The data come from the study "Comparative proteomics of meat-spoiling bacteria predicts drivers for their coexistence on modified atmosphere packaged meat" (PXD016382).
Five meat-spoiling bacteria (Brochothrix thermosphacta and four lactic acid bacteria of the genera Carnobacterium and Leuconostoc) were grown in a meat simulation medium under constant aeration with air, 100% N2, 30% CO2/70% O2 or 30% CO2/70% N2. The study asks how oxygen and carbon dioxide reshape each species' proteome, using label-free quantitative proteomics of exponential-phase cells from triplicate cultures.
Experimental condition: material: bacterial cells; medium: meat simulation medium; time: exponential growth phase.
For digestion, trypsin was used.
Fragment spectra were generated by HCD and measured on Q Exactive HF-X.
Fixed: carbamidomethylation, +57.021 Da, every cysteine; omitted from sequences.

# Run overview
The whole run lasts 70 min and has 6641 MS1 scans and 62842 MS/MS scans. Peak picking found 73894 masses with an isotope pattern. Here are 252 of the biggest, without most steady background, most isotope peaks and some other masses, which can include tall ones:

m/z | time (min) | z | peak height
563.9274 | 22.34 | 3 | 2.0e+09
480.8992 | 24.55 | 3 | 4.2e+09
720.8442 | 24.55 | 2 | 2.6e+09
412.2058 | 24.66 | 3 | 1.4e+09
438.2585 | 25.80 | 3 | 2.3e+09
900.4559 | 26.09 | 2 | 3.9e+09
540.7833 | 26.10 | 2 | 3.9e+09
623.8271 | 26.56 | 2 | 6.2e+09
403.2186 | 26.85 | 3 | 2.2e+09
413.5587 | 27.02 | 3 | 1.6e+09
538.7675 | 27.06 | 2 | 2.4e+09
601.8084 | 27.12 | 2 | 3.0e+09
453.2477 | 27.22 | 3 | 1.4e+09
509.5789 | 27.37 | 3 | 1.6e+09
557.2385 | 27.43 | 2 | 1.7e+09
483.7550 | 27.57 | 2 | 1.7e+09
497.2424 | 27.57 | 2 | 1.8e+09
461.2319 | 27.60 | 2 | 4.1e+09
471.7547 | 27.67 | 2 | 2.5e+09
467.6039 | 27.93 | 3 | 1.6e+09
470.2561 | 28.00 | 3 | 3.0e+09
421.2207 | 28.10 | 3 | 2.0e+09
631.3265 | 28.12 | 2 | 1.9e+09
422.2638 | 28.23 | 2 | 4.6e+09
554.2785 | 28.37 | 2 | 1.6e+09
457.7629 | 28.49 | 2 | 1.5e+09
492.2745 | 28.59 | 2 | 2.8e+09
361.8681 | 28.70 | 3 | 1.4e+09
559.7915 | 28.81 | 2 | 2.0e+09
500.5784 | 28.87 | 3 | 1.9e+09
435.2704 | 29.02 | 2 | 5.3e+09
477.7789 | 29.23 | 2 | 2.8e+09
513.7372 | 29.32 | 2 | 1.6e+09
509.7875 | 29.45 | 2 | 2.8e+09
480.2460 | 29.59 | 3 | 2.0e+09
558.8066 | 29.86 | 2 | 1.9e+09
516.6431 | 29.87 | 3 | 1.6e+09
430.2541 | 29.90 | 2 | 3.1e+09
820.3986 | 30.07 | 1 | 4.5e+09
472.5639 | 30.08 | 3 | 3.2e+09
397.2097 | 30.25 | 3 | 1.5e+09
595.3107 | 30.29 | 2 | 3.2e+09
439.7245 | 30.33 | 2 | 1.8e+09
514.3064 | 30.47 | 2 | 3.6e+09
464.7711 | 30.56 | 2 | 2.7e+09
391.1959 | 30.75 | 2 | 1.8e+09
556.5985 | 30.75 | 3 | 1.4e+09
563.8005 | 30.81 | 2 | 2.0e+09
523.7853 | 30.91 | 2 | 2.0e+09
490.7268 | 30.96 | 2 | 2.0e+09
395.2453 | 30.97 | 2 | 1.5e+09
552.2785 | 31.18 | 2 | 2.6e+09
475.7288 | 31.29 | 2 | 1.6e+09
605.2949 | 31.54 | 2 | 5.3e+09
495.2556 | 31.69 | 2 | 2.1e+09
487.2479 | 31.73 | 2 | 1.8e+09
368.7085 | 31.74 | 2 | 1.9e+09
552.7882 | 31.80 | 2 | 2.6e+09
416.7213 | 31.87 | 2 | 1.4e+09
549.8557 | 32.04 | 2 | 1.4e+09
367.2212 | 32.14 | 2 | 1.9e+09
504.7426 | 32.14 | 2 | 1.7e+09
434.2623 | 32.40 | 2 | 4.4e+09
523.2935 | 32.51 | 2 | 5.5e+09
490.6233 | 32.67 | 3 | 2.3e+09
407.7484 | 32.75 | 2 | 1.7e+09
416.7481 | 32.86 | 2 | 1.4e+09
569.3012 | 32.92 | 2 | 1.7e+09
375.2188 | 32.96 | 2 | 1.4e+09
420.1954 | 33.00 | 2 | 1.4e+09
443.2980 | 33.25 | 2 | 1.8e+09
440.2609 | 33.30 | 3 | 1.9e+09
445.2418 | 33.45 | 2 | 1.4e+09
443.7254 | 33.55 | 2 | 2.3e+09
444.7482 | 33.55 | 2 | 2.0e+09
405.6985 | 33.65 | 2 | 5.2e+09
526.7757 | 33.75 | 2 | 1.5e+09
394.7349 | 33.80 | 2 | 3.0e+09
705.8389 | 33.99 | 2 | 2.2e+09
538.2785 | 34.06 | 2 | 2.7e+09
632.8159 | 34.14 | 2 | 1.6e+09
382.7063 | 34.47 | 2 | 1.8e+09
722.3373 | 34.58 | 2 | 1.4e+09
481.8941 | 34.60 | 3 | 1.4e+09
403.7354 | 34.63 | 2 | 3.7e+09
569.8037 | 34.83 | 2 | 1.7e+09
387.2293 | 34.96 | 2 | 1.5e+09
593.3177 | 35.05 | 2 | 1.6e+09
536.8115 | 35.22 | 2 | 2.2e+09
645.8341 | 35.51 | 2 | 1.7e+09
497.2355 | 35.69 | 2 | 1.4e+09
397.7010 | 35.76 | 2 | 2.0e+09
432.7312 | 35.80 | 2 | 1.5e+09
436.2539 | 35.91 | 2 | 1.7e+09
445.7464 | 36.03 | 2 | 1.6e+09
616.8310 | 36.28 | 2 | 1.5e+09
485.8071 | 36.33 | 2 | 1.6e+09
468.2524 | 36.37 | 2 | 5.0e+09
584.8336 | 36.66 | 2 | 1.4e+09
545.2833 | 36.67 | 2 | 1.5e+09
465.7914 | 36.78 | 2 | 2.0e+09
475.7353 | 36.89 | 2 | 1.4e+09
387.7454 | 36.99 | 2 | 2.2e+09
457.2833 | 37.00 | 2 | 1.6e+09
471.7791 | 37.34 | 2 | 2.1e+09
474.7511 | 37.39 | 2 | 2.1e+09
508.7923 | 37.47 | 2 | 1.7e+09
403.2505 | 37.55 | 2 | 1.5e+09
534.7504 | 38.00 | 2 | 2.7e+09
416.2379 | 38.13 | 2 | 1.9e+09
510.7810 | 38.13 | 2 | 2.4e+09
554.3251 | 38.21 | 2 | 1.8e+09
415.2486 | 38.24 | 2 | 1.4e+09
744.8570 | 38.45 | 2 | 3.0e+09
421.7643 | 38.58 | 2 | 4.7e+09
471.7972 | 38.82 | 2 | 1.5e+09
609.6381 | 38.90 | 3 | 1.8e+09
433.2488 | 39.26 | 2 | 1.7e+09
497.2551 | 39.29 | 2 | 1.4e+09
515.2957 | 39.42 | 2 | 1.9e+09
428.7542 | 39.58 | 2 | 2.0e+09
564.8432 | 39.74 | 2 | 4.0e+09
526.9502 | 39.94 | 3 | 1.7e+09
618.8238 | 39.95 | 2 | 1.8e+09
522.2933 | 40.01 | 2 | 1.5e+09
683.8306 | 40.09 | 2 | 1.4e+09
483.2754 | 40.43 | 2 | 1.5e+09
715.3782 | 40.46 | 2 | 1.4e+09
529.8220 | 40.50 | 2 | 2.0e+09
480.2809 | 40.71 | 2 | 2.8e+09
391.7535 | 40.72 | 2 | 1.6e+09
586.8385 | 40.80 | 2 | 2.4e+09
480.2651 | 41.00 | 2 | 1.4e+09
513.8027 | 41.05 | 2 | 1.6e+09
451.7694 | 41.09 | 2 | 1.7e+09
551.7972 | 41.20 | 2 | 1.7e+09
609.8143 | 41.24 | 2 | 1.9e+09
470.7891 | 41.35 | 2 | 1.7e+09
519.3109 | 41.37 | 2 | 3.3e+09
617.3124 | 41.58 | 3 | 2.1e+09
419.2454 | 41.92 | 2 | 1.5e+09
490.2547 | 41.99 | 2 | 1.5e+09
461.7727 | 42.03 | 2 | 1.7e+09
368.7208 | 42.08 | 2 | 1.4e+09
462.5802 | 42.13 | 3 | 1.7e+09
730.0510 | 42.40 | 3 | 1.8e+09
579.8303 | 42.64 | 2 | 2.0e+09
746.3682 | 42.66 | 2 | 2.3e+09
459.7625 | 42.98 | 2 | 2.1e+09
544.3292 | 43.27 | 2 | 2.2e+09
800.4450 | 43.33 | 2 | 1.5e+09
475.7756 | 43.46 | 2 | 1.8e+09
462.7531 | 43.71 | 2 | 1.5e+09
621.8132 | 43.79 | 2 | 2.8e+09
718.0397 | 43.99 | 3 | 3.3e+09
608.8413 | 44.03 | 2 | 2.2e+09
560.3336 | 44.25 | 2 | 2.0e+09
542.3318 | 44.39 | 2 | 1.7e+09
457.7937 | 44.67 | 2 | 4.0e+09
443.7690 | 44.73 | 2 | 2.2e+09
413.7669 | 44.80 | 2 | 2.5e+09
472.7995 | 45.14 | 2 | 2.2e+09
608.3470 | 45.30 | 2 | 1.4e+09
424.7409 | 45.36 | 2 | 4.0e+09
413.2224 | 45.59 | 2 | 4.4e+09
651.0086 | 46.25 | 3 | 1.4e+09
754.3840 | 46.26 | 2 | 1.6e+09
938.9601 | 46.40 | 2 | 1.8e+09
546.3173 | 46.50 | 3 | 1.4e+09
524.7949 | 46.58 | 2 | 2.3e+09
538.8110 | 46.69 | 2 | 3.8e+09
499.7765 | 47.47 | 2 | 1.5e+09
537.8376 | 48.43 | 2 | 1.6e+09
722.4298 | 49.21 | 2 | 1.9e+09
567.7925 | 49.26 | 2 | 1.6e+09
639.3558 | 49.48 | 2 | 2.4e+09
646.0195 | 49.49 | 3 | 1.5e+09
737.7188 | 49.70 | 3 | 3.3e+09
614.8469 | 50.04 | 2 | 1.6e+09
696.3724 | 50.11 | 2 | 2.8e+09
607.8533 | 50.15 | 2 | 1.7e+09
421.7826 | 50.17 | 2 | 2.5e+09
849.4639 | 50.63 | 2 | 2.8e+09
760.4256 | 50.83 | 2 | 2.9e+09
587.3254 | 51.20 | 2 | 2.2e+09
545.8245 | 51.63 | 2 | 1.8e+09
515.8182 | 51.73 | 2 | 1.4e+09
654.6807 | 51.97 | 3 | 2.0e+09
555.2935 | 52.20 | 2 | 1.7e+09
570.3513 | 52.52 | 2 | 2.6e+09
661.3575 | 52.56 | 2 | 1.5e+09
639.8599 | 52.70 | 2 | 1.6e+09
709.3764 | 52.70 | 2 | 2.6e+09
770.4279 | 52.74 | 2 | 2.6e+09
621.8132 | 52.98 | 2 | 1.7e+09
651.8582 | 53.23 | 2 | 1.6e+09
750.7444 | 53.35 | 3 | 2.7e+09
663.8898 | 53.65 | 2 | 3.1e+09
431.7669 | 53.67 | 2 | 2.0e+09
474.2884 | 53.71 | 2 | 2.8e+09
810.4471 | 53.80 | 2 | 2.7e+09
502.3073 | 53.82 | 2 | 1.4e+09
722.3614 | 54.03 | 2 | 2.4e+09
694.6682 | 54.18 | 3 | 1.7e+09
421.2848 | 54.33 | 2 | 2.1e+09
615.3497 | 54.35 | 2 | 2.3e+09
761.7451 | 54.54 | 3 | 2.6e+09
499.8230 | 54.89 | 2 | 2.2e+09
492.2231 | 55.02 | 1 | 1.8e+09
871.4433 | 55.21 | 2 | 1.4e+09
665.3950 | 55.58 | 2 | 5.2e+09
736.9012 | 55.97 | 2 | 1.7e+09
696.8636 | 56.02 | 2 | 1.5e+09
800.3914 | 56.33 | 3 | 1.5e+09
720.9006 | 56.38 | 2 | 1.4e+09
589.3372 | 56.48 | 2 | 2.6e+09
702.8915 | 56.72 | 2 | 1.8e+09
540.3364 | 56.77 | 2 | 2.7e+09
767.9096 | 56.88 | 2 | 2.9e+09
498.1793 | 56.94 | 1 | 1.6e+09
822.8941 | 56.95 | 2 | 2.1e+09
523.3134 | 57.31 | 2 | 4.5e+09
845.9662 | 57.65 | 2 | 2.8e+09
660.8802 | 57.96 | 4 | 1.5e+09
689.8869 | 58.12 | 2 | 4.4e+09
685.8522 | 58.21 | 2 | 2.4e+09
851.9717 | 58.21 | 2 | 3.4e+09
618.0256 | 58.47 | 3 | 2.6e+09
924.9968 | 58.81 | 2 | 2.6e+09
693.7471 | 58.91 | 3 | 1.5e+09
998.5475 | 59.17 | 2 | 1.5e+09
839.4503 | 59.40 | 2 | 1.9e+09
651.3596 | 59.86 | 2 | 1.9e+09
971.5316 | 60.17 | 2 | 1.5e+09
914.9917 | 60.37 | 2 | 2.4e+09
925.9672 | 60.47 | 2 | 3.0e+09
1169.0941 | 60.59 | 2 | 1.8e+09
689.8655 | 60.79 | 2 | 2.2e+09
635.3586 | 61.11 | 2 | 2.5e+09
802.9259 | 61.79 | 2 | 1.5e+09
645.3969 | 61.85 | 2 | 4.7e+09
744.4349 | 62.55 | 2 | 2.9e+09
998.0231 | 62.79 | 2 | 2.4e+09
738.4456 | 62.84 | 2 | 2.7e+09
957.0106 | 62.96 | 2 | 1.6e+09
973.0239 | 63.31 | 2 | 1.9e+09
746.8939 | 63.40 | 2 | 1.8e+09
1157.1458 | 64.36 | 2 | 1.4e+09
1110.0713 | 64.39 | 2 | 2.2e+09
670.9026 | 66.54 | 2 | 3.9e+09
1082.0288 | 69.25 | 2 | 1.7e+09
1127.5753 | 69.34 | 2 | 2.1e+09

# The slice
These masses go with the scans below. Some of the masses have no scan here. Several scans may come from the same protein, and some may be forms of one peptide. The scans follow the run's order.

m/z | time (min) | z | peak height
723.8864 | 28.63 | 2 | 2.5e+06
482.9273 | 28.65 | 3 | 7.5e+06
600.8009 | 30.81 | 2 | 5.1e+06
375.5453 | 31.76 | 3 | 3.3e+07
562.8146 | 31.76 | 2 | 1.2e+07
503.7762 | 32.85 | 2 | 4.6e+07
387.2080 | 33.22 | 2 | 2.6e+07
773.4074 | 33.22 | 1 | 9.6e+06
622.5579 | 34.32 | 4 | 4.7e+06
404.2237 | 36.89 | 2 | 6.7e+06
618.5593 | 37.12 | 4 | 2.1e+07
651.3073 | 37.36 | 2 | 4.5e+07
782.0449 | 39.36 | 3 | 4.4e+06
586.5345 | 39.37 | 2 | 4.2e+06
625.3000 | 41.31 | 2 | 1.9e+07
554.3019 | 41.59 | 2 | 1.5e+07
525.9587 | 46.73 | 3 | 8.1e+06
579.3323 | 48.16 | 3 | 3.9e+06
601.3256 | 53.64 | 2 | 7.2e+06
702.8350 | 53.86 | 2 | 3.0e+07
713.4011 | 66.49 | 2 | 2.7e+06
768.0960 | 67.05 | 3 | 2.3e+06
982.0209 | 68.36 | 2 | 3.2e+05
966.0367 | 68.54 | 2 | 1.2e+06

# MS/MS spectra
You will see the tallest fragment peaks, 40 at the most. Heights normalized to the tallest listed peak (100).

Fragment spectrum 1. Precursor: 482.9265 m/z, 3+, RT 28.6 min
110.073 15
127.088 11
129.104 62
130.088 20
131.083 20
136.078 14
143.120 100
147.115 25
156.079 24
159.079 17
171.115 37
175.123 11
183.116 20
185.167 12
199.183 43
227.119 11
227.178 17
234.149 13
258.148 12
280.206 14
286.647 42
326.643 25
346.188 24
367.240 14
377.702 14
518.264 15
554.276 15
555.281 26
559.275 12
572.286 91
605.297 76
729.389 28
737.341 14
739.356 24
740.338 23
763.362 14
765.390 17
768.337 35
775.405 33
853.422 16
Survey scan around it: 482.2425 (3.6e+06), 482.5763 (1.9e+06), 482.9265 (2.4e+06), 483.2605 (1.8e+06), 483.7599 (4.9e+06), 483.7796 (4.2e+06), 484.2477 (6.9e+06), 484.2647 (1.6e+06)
Best match: KVEESVGLSDQQK (high, 90%)
Identified fragments: 147.115 is y1 | 518.264 is y4 | 605.297 is y5 | 775.405 is y7 | 729.389 is b7 | 129.104 is y1-H2O | 130.088 is y1-NH3 | 258.148 is y2-NH3 | 555.281 is b5-H2O

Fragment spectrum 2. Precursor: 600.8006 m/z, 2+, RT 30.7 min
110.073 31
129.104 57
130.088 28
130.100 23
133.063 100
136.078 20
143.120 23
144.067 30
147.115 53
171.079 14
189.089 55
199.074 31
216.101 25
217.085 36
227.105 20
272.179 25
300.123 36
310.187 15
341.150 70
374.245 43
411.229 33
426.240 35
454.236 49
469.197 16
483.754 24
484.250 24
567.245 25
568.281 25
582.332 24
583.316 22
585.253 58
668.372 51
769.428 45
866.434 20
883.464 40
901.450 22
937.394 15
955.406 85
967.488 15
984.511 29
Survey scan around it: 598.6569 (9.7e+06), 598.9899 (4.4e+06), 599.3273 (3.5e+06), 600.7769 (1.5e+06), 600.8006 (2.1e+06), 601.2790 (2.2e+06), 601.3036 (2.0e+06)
Best match: DTTNTGSITYK (very high, 98%)
Identified fragments: 147.115 is y1 | 411.229 is y3 | 668.372 is y6 | 883.464 is y8 | 984.511 is y9 | 217.085 is b2 | 129.104 is y1-H2O | 130.088 is y1-NH3 | 866.434 is y8-NH3 | 967.488 is y9-NH3 | 483.754 is y9-H2O(2+) | 484.250 is y9-NH3(2+) | 199.074 is b2-H2O | 300.123 is b3-H2O | 189.089 is a2 | 136.078 is imm(Y)

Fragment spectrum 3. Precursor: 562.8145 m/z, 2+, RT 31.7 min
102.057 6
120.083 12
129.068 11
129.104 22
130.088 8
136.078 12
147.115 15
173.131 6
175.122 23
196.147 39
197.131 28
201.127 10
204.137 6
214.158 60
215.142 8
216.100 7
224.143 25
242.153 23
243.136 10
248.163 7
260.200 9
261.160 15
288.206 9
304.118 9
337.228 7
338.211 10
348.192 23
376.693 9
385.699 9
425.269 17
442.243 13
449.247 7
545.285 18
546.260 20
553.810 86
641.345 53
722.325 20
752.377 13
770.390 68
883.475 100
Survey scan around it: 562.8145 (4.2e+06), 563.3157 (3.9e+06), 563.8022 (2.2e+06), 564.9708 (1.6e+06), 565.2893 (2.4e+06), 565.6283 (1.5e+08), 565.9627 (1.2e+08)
Best match: QIIESEHLR (very high, 99%)
Identified fragments: 175.122 is y1 | 288.206 is y2 | 425.269 is y3 | 641.345 is y5 | 770.390 is y6 | 385.699 is y6(2+) | 883.475 is y7 | 442.243 is y7(2+) | 242.153 is b2 | 752.377 is y6-H2O | 376.693 is y6-H2O(2+) | 224.143 is b2-H2O | 337.228 is b3-H2O | 338.211 is b3-NH3 | 214.158 is a2 | 553.810 is prec-H2O(2+) | 215.142 is int IE-CO | 243.136 is int IE | 102.057 is imm(E)

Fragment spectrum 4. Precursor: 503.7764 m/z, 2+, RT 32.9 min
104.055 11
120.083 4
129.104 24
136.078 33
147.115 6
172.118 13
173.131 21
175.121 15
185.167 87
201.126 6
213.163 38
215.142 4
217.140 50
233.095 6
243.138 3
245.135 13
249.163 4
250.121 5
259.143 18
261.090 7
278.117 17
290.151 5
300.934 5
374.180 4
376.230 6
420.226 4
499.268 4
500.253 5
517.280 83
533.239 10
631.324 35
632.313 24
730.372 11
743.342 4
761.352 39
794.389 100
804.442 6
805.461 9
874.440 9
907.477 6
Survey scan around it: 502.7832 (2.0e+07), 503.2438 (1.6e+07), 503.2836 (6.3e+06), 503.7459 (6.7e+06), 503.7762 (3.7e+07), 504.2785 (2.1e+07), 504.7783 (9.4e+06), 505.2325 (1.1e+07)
Best match: VIYNPTSGR (very high, 99%)
Identified fragments: 175.121 is y1 | 420.226 is y4 | 517.280 is y5 | 259.143 is y5(2+) | 631.324 is y6 | 794.389 is y7 | 907.477 is y8 | 213.163 is b2 | 376.230 is b3 | 499.268 is y5-H2O | 500.253 is y5-NH3 | 185.167 is a2 | 250.121 is int YN-CO | 278.117 is int YN | 136.078 is imm(Y)

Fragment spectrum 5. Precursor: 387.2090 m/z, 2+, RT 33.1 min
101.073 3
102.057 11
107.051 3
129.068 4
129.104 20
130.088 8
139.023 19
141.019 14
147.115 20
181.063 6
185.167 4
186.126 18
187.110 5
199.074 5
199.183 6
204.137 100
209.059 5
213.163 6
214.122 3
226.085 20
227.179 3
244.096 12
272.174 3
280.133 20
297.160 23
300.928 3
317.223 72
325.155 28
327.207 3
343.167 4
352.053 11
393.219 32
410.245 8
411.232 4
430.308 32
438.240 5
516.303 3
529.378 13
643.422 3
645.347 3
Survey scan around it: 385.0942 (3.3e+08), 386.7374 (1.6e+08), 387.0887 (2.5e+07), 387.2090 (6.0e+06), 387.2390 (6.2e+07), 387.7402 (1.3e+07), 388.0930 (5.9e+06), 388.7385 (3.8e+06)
Best match: GAEMLPR (high, 90%)
Identified fragments: 272.174 is y2 | 516.303 is y4 | 645.347 is y5 | 129.068 is b2 | 101.073 is a2

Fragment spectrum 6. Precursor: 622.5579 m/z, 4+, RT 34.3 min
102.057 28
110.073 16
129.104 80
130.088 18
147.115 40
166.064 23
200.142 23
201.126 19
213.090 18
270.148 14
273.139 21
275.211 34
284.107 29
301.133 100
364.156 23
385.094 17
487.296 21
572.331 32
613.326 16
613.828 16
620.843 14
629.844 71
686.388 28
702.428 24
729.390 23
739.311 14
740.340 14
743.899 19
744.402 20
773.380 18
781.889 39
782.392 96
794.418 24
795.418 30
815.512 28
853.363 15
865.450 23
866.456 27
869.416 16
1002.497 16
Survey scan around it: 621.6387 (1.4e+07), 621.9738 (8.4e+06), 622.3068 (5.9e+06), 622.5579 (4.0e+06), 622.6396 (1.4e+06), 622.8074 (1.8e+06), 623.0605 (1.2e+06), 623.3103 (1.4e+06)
Best match: EM[Oxidation]EHLTNEDIDGDGVISKPDKK as its M+1 isotope (high, 90%)
Identified fragments: 147.115 is y1 | 275.211 is y2 | 487.296 is y4 | 702.428 is y6 | 815.512 is y7 | 572.331 is y11(2+) | 629.844 is y12(2+) | 686.388 is y13(2+) | 743.899 is y14(2+) | 865.450 is y16(2+) | 129.104 is y1-H2O | 130.088 is y1-NH3 | 620.843 is y12-H2O(2+) | 213.090 is b2-CH4SO | 853.363 is b7-H2O | 102.057 is a1 | 110.073 is imm(H) | 744.402 is y14(2+)+i

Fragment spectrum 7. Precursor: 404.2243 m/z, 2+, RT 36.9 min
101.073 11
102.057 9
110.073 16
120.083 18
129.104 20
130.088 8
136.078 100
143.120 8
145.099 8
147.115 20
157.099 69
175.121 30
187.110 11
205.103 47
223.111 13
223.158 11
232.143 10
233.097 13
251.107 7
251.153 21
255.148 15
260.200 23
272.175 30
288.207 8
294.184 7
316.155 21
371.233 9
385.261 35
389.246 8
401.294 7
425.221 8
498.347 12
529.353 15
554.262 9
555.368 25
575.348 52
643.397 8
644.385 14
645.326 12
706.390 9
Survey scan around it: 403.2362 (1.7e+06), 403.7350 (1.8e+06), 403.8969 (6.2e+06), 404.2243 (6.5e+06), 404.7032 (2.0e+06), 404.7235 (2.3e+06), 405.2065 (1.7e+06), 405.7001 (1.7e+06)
Best match: TMSDLLK (very high, 98%)
Identified fragments: 147.115 is y1 | 260.200 is y2 | 575.348 is y5 | 706.390 is y6 | 233.097 is b2 | 129.104 is y1-H2O | 130.088 is y1-NH3 | 205.103 is a2 | 316.155 is int SDL

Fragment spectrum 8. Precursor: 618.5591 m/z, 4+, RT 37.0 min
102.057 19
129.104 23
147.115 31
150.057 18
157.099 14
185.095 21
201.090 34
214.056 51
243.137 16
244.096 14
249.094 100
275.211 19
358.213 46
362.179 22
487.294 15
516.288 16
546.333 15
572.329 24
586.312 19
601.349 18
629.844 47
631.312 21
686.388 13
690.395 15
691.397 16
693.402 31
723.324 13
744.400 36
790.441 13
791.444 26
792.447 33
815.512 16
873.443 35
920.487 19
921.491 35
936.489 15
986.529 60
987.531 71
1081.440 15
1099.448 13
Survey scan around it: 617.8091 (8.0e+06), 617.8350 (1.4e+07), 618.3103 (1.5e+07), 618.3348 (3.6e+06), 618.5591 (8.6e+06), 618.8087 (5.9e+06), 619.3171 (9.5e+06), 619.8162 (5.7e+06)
Best match: EMEHLTNEDIDGDGVISKPDKK as its M+1 isotope (high, 90%)
Identified fragments: 147.115 is y1 | 275.211 is y2 | 487.294 is y4 | 815.512 is y7 | 572.329 is y11(2+) | 629.844 is y12(2+) | 686.388 is y13(2+) | 1099.448 is b9 | 129.104 is y1-H2O | 723.324 is b6-H2O | 1081.440 is b9-H2O | 102.057 is a1

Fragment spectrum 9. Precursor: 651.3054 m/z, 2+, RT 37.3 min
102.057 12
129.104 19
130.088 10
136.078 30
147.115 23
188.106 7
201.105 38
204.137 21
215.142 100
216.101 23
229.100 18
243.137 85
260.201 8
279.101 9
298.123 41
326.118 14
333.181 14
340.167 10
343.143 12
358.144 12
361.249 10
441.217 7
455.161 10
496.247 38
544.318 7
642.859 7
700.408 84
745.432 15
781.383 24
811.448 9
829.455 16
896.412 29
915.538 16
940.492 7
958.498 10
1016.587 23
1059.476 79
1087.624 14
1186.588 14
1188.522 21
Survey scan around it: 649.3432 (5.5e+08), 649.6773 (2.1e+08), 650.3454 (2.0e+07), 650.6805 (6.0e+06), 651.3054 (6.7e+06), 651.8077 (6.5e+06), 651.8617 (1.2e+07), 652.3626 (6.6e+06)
Best match: IEYDEGVYEGK (very high, 99%)
Identified fragments: 147.115 is y1 | 204.137 is y2 | 333.181 is y3 | 496.247 is y4 | 781.383 is y7 | 896.412 is y8 | 1059.476 is y9 | 1188.522 is y10 | 243.137 is b2 | 129.104 is y1-H2O | 130.088 is y1-NH3 | 215.142 is a2 | 279.101 is int YD | 102.057 is imm(E) | 136.078 is imm(Y)

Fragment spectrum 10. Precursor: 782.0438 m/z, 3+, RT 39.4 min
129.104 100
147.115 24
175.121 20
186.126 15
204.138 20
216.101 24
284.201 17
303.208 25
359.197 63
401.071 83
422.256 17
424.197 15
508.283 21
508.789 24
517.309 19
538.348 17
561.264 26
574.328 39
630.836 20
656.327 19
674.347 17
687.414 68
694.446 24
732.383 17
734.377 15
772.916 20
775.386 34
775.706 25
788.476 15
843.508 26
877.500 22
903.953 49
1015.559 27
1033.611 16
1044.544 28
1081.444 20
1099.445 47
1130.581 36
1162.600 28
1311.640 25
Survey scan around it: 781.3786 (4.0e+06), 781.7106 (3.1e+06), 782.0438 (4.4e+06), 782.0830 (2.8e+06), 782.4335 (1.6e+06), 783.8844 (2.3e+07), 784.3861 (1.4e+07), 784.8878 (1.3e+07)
Best match: EMEHLTNEDIDGDGVISKPDK as its M+2 isotope (high, 90%)
Identified fragments: 147.115 is y1 | 359.197 is y3 | 574.328 is y5 | 687.414 is y6 | 843.508 is y8 | 422.256 is y8(2+) | 1015.559 is y10 | 508.283 is y10(2+) | 1130.581 is y11 | 1099.445 is b9 | 129.104 is y1-H2O | 1081.444 is b9-H2O | 775.706 is prec-NH3(3+) | 508.789 is y10(2+)+i

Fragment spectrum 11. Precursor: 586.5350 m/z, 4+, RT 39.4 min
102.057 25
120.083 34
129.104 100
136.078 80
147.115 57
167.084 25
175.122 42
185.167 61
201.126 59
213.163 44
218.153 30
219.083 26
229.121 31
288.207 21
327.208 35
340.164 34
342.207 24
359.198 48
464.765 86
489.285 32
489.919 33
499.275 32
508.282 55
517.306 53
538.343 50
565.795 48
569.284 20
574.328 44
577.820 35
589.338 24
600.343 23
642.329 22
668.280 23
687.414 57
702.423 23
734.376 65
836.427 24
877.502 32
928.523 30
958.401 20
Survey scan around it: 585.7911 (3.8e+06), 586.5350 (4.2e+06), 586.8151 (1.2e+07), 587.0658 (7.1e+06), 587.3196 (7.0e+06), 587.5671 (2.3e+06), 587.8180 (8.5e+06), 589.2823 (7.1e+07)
Best match: EMEHLTNEDIDGDGVISKPDK as its M+1 isotope (high, 90%)
Identified fragments: 147.115 is y1 | 359.198 is y3 | 574.328 is y5 | 687.414 is y6 | 508.282 is y10(2+) | 565.795 is y11(2+) | 129.104 is y1-H2O | 499.275 is y10-H2O(2+) | 102.057 is a1

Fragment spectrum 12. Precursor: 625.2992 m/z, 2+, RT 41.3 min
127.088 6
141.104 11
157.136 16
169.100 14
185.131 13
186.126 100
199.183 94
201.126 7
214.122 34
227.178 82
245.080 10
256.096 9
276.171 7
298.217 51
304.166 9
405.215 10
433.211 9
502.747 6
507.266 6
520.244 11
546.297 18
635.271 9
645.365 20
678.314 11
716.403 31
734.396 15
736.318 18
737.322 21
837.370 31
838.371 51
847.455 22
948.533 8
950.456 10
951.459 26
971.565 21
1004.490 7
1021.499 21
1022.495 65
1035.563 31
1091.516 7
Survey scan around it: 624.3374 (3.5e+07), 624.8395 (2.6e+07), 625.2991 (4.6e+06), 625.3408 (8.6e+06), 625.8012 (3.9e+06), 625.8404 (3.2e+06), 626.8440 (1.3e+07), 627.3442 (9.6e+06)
Best match: GTDEMAVIEER (high, 90%)
Identified fragments: 304.166 is y2 | 433.211 is y3 | 546.297 is y4 | 645.365 is y5 | 716.403 is y6 | 1091.516 is y9 | 256.096 is b3-H2O
Likely interfering peptide: LLALTTDDNSGK (2+, m/z 624.34): 227.178 is b2 | 298.217 is b3 | 405.215 is y4 | 520.244 is y5 | 635.271 is y6 | 736.318 is y7 | 837.370 is y8 | 950.456 is y9 | 1021.499 is y10

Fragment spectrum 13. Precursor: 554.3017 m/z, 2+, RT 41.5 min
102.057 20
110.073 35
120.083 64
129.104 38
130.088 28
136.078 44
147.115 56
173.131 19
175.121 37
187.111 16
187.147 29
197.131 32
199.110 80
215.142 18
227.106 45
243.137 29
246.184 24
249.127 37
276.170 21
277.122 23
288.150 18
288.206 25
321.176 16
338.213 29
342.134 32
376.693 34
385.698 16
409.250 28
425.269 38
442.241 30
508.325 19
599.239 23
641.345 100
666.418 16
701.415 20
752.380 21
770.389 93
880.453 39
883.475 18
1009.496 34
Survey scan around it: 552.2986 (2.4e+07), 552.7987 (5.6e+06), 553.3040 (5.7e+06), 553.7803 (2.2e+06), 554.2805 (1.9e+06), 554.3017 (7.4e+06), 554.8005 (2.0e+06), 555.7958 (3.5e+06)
Compared with scan 3, this peptide measures about 17.03 Da lighter. Recurring here: that scan's y1, y2, y3, y5, y6, y6(2+), y7 and y7(2+).
Best match: [Gln->pyro-Glu]-QIIESEHLR (very high, 99%)
Identified fragments: 175.121 is y1 | 288.206 is y2 | 425.269 is y3 | 641.345 is y5 | 321.176 is y5(2+) | 770.389 is y6 | 385.698 is y6(2+) | 883.475 is y7 | 442.241 is y7(2+) | 338.213 is b3 | 752.380 is y6-H2O | 376.693 is y6-H2O(2+) | 197.131 is a2 | 102.057 is imm(E) | 110.073 is imm(H)

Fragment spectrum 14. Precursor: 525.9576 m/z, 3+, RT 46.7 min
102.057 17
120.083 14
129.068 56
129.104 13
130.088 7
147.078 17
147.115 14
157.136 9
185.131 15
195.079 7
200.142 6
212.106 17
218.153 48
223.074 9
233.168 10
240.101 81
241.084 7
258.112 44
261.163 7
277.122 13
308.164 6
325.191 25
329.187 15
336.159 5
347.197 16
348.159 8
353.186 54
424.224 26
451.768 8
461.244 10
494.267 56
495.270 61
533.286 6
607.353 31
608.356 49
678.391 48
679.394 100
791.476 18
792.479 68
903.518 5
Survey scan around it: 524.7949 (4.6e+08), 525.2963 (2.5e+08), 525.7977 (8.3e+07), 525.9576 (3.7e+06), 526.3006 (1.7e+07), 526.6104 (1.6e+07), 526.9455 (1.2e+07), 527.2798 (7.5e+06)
Best match: LFEISEDIAKPASR (low, 45%)
Identified fragments: 261.163 is b2 | 233.168 is a2 | 120.083 is imm(F)

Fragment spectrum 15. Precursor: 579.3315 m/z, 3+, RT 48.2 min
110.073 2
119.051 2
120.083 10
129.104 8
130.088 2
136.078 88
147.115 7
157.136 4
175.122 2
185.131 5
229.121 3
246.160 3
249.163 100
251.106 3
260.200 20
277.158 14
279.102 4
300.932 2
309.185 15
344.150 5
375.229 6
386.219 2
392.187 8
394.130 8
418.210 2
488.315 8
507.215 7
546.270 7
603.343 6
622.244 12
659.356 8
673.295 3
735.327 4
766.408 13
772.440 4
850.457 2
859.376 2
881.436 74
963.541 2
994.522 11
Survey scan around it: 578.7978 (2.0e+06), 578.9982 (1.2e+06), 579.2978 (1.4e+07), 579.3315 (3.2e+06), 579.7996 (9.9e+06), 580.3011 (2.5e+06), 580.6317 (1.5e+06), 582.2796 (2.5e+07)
Best match: AKPVYYAGLLIQNER as its M+1 isotope (high, 90%)
Identified fragments: 175.122 is y1 | 418.210 is y3 | 546.270 is y4 | 659.356 is y5 | 772.440 is y6 | 850.457 is b8 | 963.541 is b9 | 136.078 is imm(Y)

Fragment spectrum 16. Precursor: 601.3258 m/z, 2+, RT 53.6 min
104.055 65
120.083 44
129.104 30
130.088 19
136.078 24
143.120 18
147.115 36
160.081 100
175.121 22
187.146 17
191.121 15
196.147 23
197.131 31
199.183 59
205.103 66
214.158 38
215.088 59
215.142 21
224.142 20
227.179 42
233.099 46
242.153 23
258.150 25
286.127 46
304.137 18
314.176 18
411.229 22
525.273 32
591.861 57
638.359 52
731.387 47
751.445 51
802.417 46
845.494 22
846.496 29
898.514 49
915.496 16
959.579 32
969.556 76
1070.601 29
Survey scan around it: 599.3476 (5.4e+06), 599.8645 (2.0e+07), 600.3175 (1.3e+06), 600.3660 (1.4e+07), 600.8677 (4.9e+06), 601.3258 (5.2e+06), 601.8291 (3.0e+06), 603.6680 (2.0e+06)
Best match: MTAFLLNYTK (very high, 99%)
Identified fragments: 147.115 is y1 | 411.229 is y3 | 525.273 is y4 | 638.359 is y5 | 751.445 is y6 | 898.514 is y7 | 969.556 is y8 | 1070.601 is y9 | 233.099 is b2 | 304.137 is b3 | 129.104 is y1-H2O | 130.088 is y1-NH3 | 215.088 is b2-H2O | 286.127 is b3-H2O | 205.103 is a2 | 199.183 is int LL-CO | 227.179 is int LL | 104.055 is imm(M) | 120.083 is imm(F) | 136.078 is imm(Y)

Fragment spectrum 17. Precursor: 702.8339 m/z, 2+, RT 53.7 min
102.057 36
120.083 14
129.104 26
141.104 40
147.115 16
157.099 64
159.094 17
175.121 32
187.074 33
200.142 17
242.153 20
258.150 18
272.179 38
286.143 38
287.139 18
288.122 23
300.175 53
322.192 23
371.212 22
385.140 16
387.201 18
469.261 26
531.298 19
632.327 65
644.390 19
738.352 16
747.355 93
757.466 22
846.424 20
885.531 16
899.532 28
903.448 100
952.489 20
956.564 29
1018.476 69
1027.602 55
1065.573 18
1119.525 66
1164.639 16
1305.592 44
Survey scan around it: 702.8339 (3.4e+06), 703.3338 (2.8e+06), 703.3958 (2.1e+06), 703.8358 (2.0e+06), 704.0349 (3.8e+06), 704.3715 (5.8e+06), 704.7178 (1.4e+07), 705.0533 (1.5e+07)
Best match: VGETDGVDYFFR (very high, 99%)
Identified fragments: 175.121 is y1 | 322.192 is y2 | 469.261 is y3 | 632.327 is y4 | 747.355 is y5 | 846.424 is y6 | 903.448 is y7 | 1018.476 is y8 | 1119.525 is y9 | 1305.592 is y11 | 157.099 is b2 | 286.143 is b3 | 129.104 is a2 | 258.150 is a3 | 187.074 is int GE | 288.122 is int GET | 102.057 is imm(E) | 120.083 is imm(F)

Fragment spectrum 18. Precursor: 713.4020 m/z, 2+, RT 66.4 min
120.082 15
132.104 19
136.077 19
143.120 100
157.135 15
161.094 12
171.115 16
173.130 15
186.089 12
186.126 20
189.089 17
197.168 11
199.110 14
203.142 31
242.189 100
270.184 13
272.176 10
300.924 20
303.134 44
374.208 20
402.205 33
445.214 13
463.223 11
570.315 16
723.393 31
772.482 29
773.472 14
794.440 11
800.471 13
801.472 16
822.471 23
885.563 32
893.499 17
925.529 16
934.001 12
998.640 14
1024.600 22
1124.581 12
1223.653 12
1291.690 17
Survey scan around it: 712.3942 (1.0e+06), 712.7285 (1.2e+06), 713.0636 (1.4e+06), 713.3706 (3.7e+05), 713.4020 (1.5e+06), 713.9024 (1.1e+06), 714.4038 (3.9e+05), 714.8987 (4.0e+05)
Best match: TSNVVEILHMVAL (very high, 99%)
Identified fragments: 132.104 is y1 | 203.142 is y2 | 570.315 is y5 | 925.529 is y8 | 1024.600 is y9 | 189.089 is b2 | 303.134 is b3 | 402.205 is b4 | 1124.581 is b10 | 1223.653 is b11 | 161.094 is a2 | 374.208 is a4

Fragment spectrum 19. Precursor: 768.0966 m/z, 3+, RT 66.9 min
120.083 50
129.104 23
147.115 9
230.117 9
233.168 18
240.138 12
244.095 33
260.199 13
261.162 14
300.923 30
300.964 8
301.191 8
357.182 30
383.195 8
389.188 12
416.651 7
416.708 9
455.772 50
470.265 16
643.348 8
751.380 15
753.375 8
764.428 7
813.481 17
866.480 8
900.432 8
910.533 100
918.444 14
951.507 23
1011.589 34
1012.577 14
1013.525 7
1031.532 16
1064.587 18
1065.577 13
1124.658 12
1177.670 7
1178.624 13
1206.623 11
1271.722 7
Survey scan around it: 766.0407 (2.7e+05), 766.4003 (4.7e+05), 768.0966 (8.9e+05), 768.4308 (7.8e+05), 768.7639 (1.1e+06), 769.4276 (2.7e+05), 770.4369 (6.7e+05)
Best match: EKMPEGVFIFLTPPDLVELK (high, 90%)
Identified fragments: 147.115 is y1 | 260.199 is y2 | 813.481 is y7 | 910.533 is y8 | 455.772 is y8(2+) | 1011.589 is y9 | 1124.658 is y10 | 1271.722 is y11 | 389.188 is b3 | 918.444 is b8 | 1031.532 is b9 | 1178.624 is b10 | 129.104 is y1-H2O | 240.138 is b2-H2O | 753.375 is b7-H2O | 900.432 is b8-H2O | 1013.525 is b9-H2O | 233.168 is int FI-CO | 261.162 is int FI | 383.195 is int PEGV | 643.348 is int PEGVFI | 120.083 is imm(F)

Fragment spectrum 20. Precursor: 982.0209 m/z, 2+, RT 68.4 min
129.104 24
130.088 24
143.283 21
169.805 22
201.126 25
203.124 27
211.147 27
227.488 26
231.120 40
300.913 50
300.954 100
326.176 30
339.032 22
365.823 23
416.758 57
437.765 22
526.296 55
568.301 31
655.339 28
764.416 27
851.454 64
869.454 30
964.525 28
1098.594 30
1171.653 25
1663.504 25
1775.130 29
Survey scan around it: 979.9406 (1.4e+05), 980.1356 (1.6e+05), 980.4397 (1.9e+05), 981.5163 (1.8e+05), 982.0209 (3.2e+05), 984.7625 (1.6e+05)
Best match: no reliable match

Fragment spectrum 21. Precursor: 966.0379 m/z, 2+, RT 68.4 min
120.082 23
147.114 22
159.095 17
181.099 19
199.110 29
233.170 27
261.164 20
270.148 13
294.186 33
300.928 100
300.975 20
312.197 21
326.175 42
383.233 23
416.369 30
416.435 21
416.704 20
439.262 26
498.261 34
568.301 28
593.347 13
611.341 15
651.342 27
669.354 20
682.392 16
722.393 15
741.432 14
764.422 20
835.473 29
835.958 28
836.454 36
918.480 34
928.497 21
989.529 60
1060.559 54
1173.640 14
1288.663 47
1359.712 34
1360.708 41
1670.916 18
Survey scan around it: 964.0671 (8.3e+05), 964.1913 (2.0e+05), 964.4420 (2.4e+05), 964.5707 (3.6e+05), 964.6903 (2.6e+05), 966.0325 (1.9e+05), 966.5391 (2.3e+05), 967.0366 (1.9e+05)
Best match: LFPTIADLAAAEEDTLLK (high, 90%)
Identified fragments: 147.114 is y1 | 918.480 is y8 | 989.529 is y9 | 1060.559 is y10 | 1173.640 is y11 | 1288.663 is y12 | 1359.712 is y13 | 1670.916 is y16 | 835.958 is y16(2+) | 261.164 is b2 | 233.170 is a2 | 294.186 is int PTI-H2O | 312.197 is int PTI | 383.233 is int PTIA | 498.261 is int PTIAD | 611.341 is int PTIADL | 120.082 is imm(F) | 836.454 is y16(2+)+i | 1360.708 is y13+i

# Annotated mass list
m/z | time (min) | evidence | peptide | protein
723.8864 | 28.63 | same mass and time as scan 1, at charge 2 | KVEESVGLSDQQK | Polysaccharide deacetylase family protein (A0AAW9JU72)
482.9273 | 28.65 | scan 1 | KVEESVGLSDQQK | Polysaccharide deacetylase family protein (A0AAW9JU72)
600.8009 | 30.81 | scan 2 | DTTNTGSITYK | Polysaccharide deacetylase family protein (A0AAW9JU72)
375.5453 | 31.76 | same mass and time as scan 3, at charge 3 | QIIESEHLR | gmk
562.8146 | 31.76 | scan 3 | QIIESEHLR | gmk
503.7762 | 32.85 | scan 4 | VIYNPTSGR | Diacylglycerol kinase (A0AAW9JST3)
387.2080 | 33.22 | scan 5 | GAEMLPR | Diacylglycerol kinase (A0AAW9JST3)
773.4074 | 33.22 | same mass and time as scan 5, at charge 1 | GAEMLPR | Diacylglycerol kinase (A0AAW9JST3)
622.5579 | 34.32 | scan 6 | EM[Oxidation]EHLTNEDIDGDGVISKPDKK as its M+1 isotope | Diacylglycerol kinase (A0AAW9JST3)
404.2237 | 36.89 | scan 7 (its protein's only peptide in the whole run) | TMSDLLK | Uncharacterized protein (A0ABS7V559) (rests on one peptide)
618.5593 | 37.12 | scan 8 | EMEHLTNEDIDGDGVISKPDKK as its M+1 isotope | Diacylglycerol kinase (A0AAW9JST3)
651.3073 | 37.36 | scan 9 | IEYDEGVYEGK | Diacylglycerol kinase (A0AAW9JST3)
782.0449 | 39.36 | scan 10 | EMEHLTNEDIDGDGVISKPDK as its M+2 isotope | Diacylglycerol kinase (A0AAW9JST3)
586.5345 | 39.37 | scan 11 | EMEHLTNEDIDGDGVISKPDK as its M+1 isotope | Diacylglycerol kinase (A0AAW9JST3)
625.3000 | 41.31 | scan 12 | GTDEMAVIEER | gmk
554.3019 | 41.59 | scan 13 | [Gln->pyro-Glu]-QIIESEHLR | gmk
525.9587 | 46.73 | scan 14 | LFEISEDIAKPASR (only a guess) | mutY, if the peptide is right
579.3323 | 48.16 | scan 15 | AKPVYYAGLLIQNER as its M+1 isotope | mutY
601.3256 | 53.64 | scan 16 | MTAFLLNYTK | Polysaccharide deacetylase family protein (A0AAW9JU72)
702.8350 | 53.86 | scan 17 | VGETDGVDYFFR | gmk
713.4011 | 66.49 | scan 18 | TSNVVEILHMVAL | Diacylglycerol kinase (A0AAW9JST3)
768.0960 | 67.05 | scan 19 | EKMPEGVFIFLTPPDLVELK | gmk
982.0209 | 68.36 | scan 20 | unassigned | -
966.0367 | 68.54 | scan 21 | LFPTIADLAAAEEDTLLK | mutY

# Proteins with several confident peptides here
- Scans 1, 2 and 16: 3 peptides of Polysaccharide deacetylase family protein (RAK27_15735, A0AAW9JU72). These scans cover residues 86-106 and 165-177 of its 476 residues.
- Scans 3, 12, 13, 17 and 19: 4 peptides of Guanylate kinase (gmk, A0AAW9K6Q4). These scans cover residues 46-57, 113-132, 139-149 and 181-189 of its 204 residues.
- Scans 4, 5, 6, 8, 9, 10, 11 and 18: 6 peptides of Diacylglycerol kinase (RAK27_08360, A0AAW9JST3). These scans cover residues 5-13, 166-172, 180-190, 226-238 and 322-343 of its 343 residues.
- Scans 15 and 21: 2 peptides of Adenine DNA glycosylase (mutY, A0AAW9K2V3). These scans cover residues 77-94 and 247-261 of its 398 residues. Scan 14 may belong here too.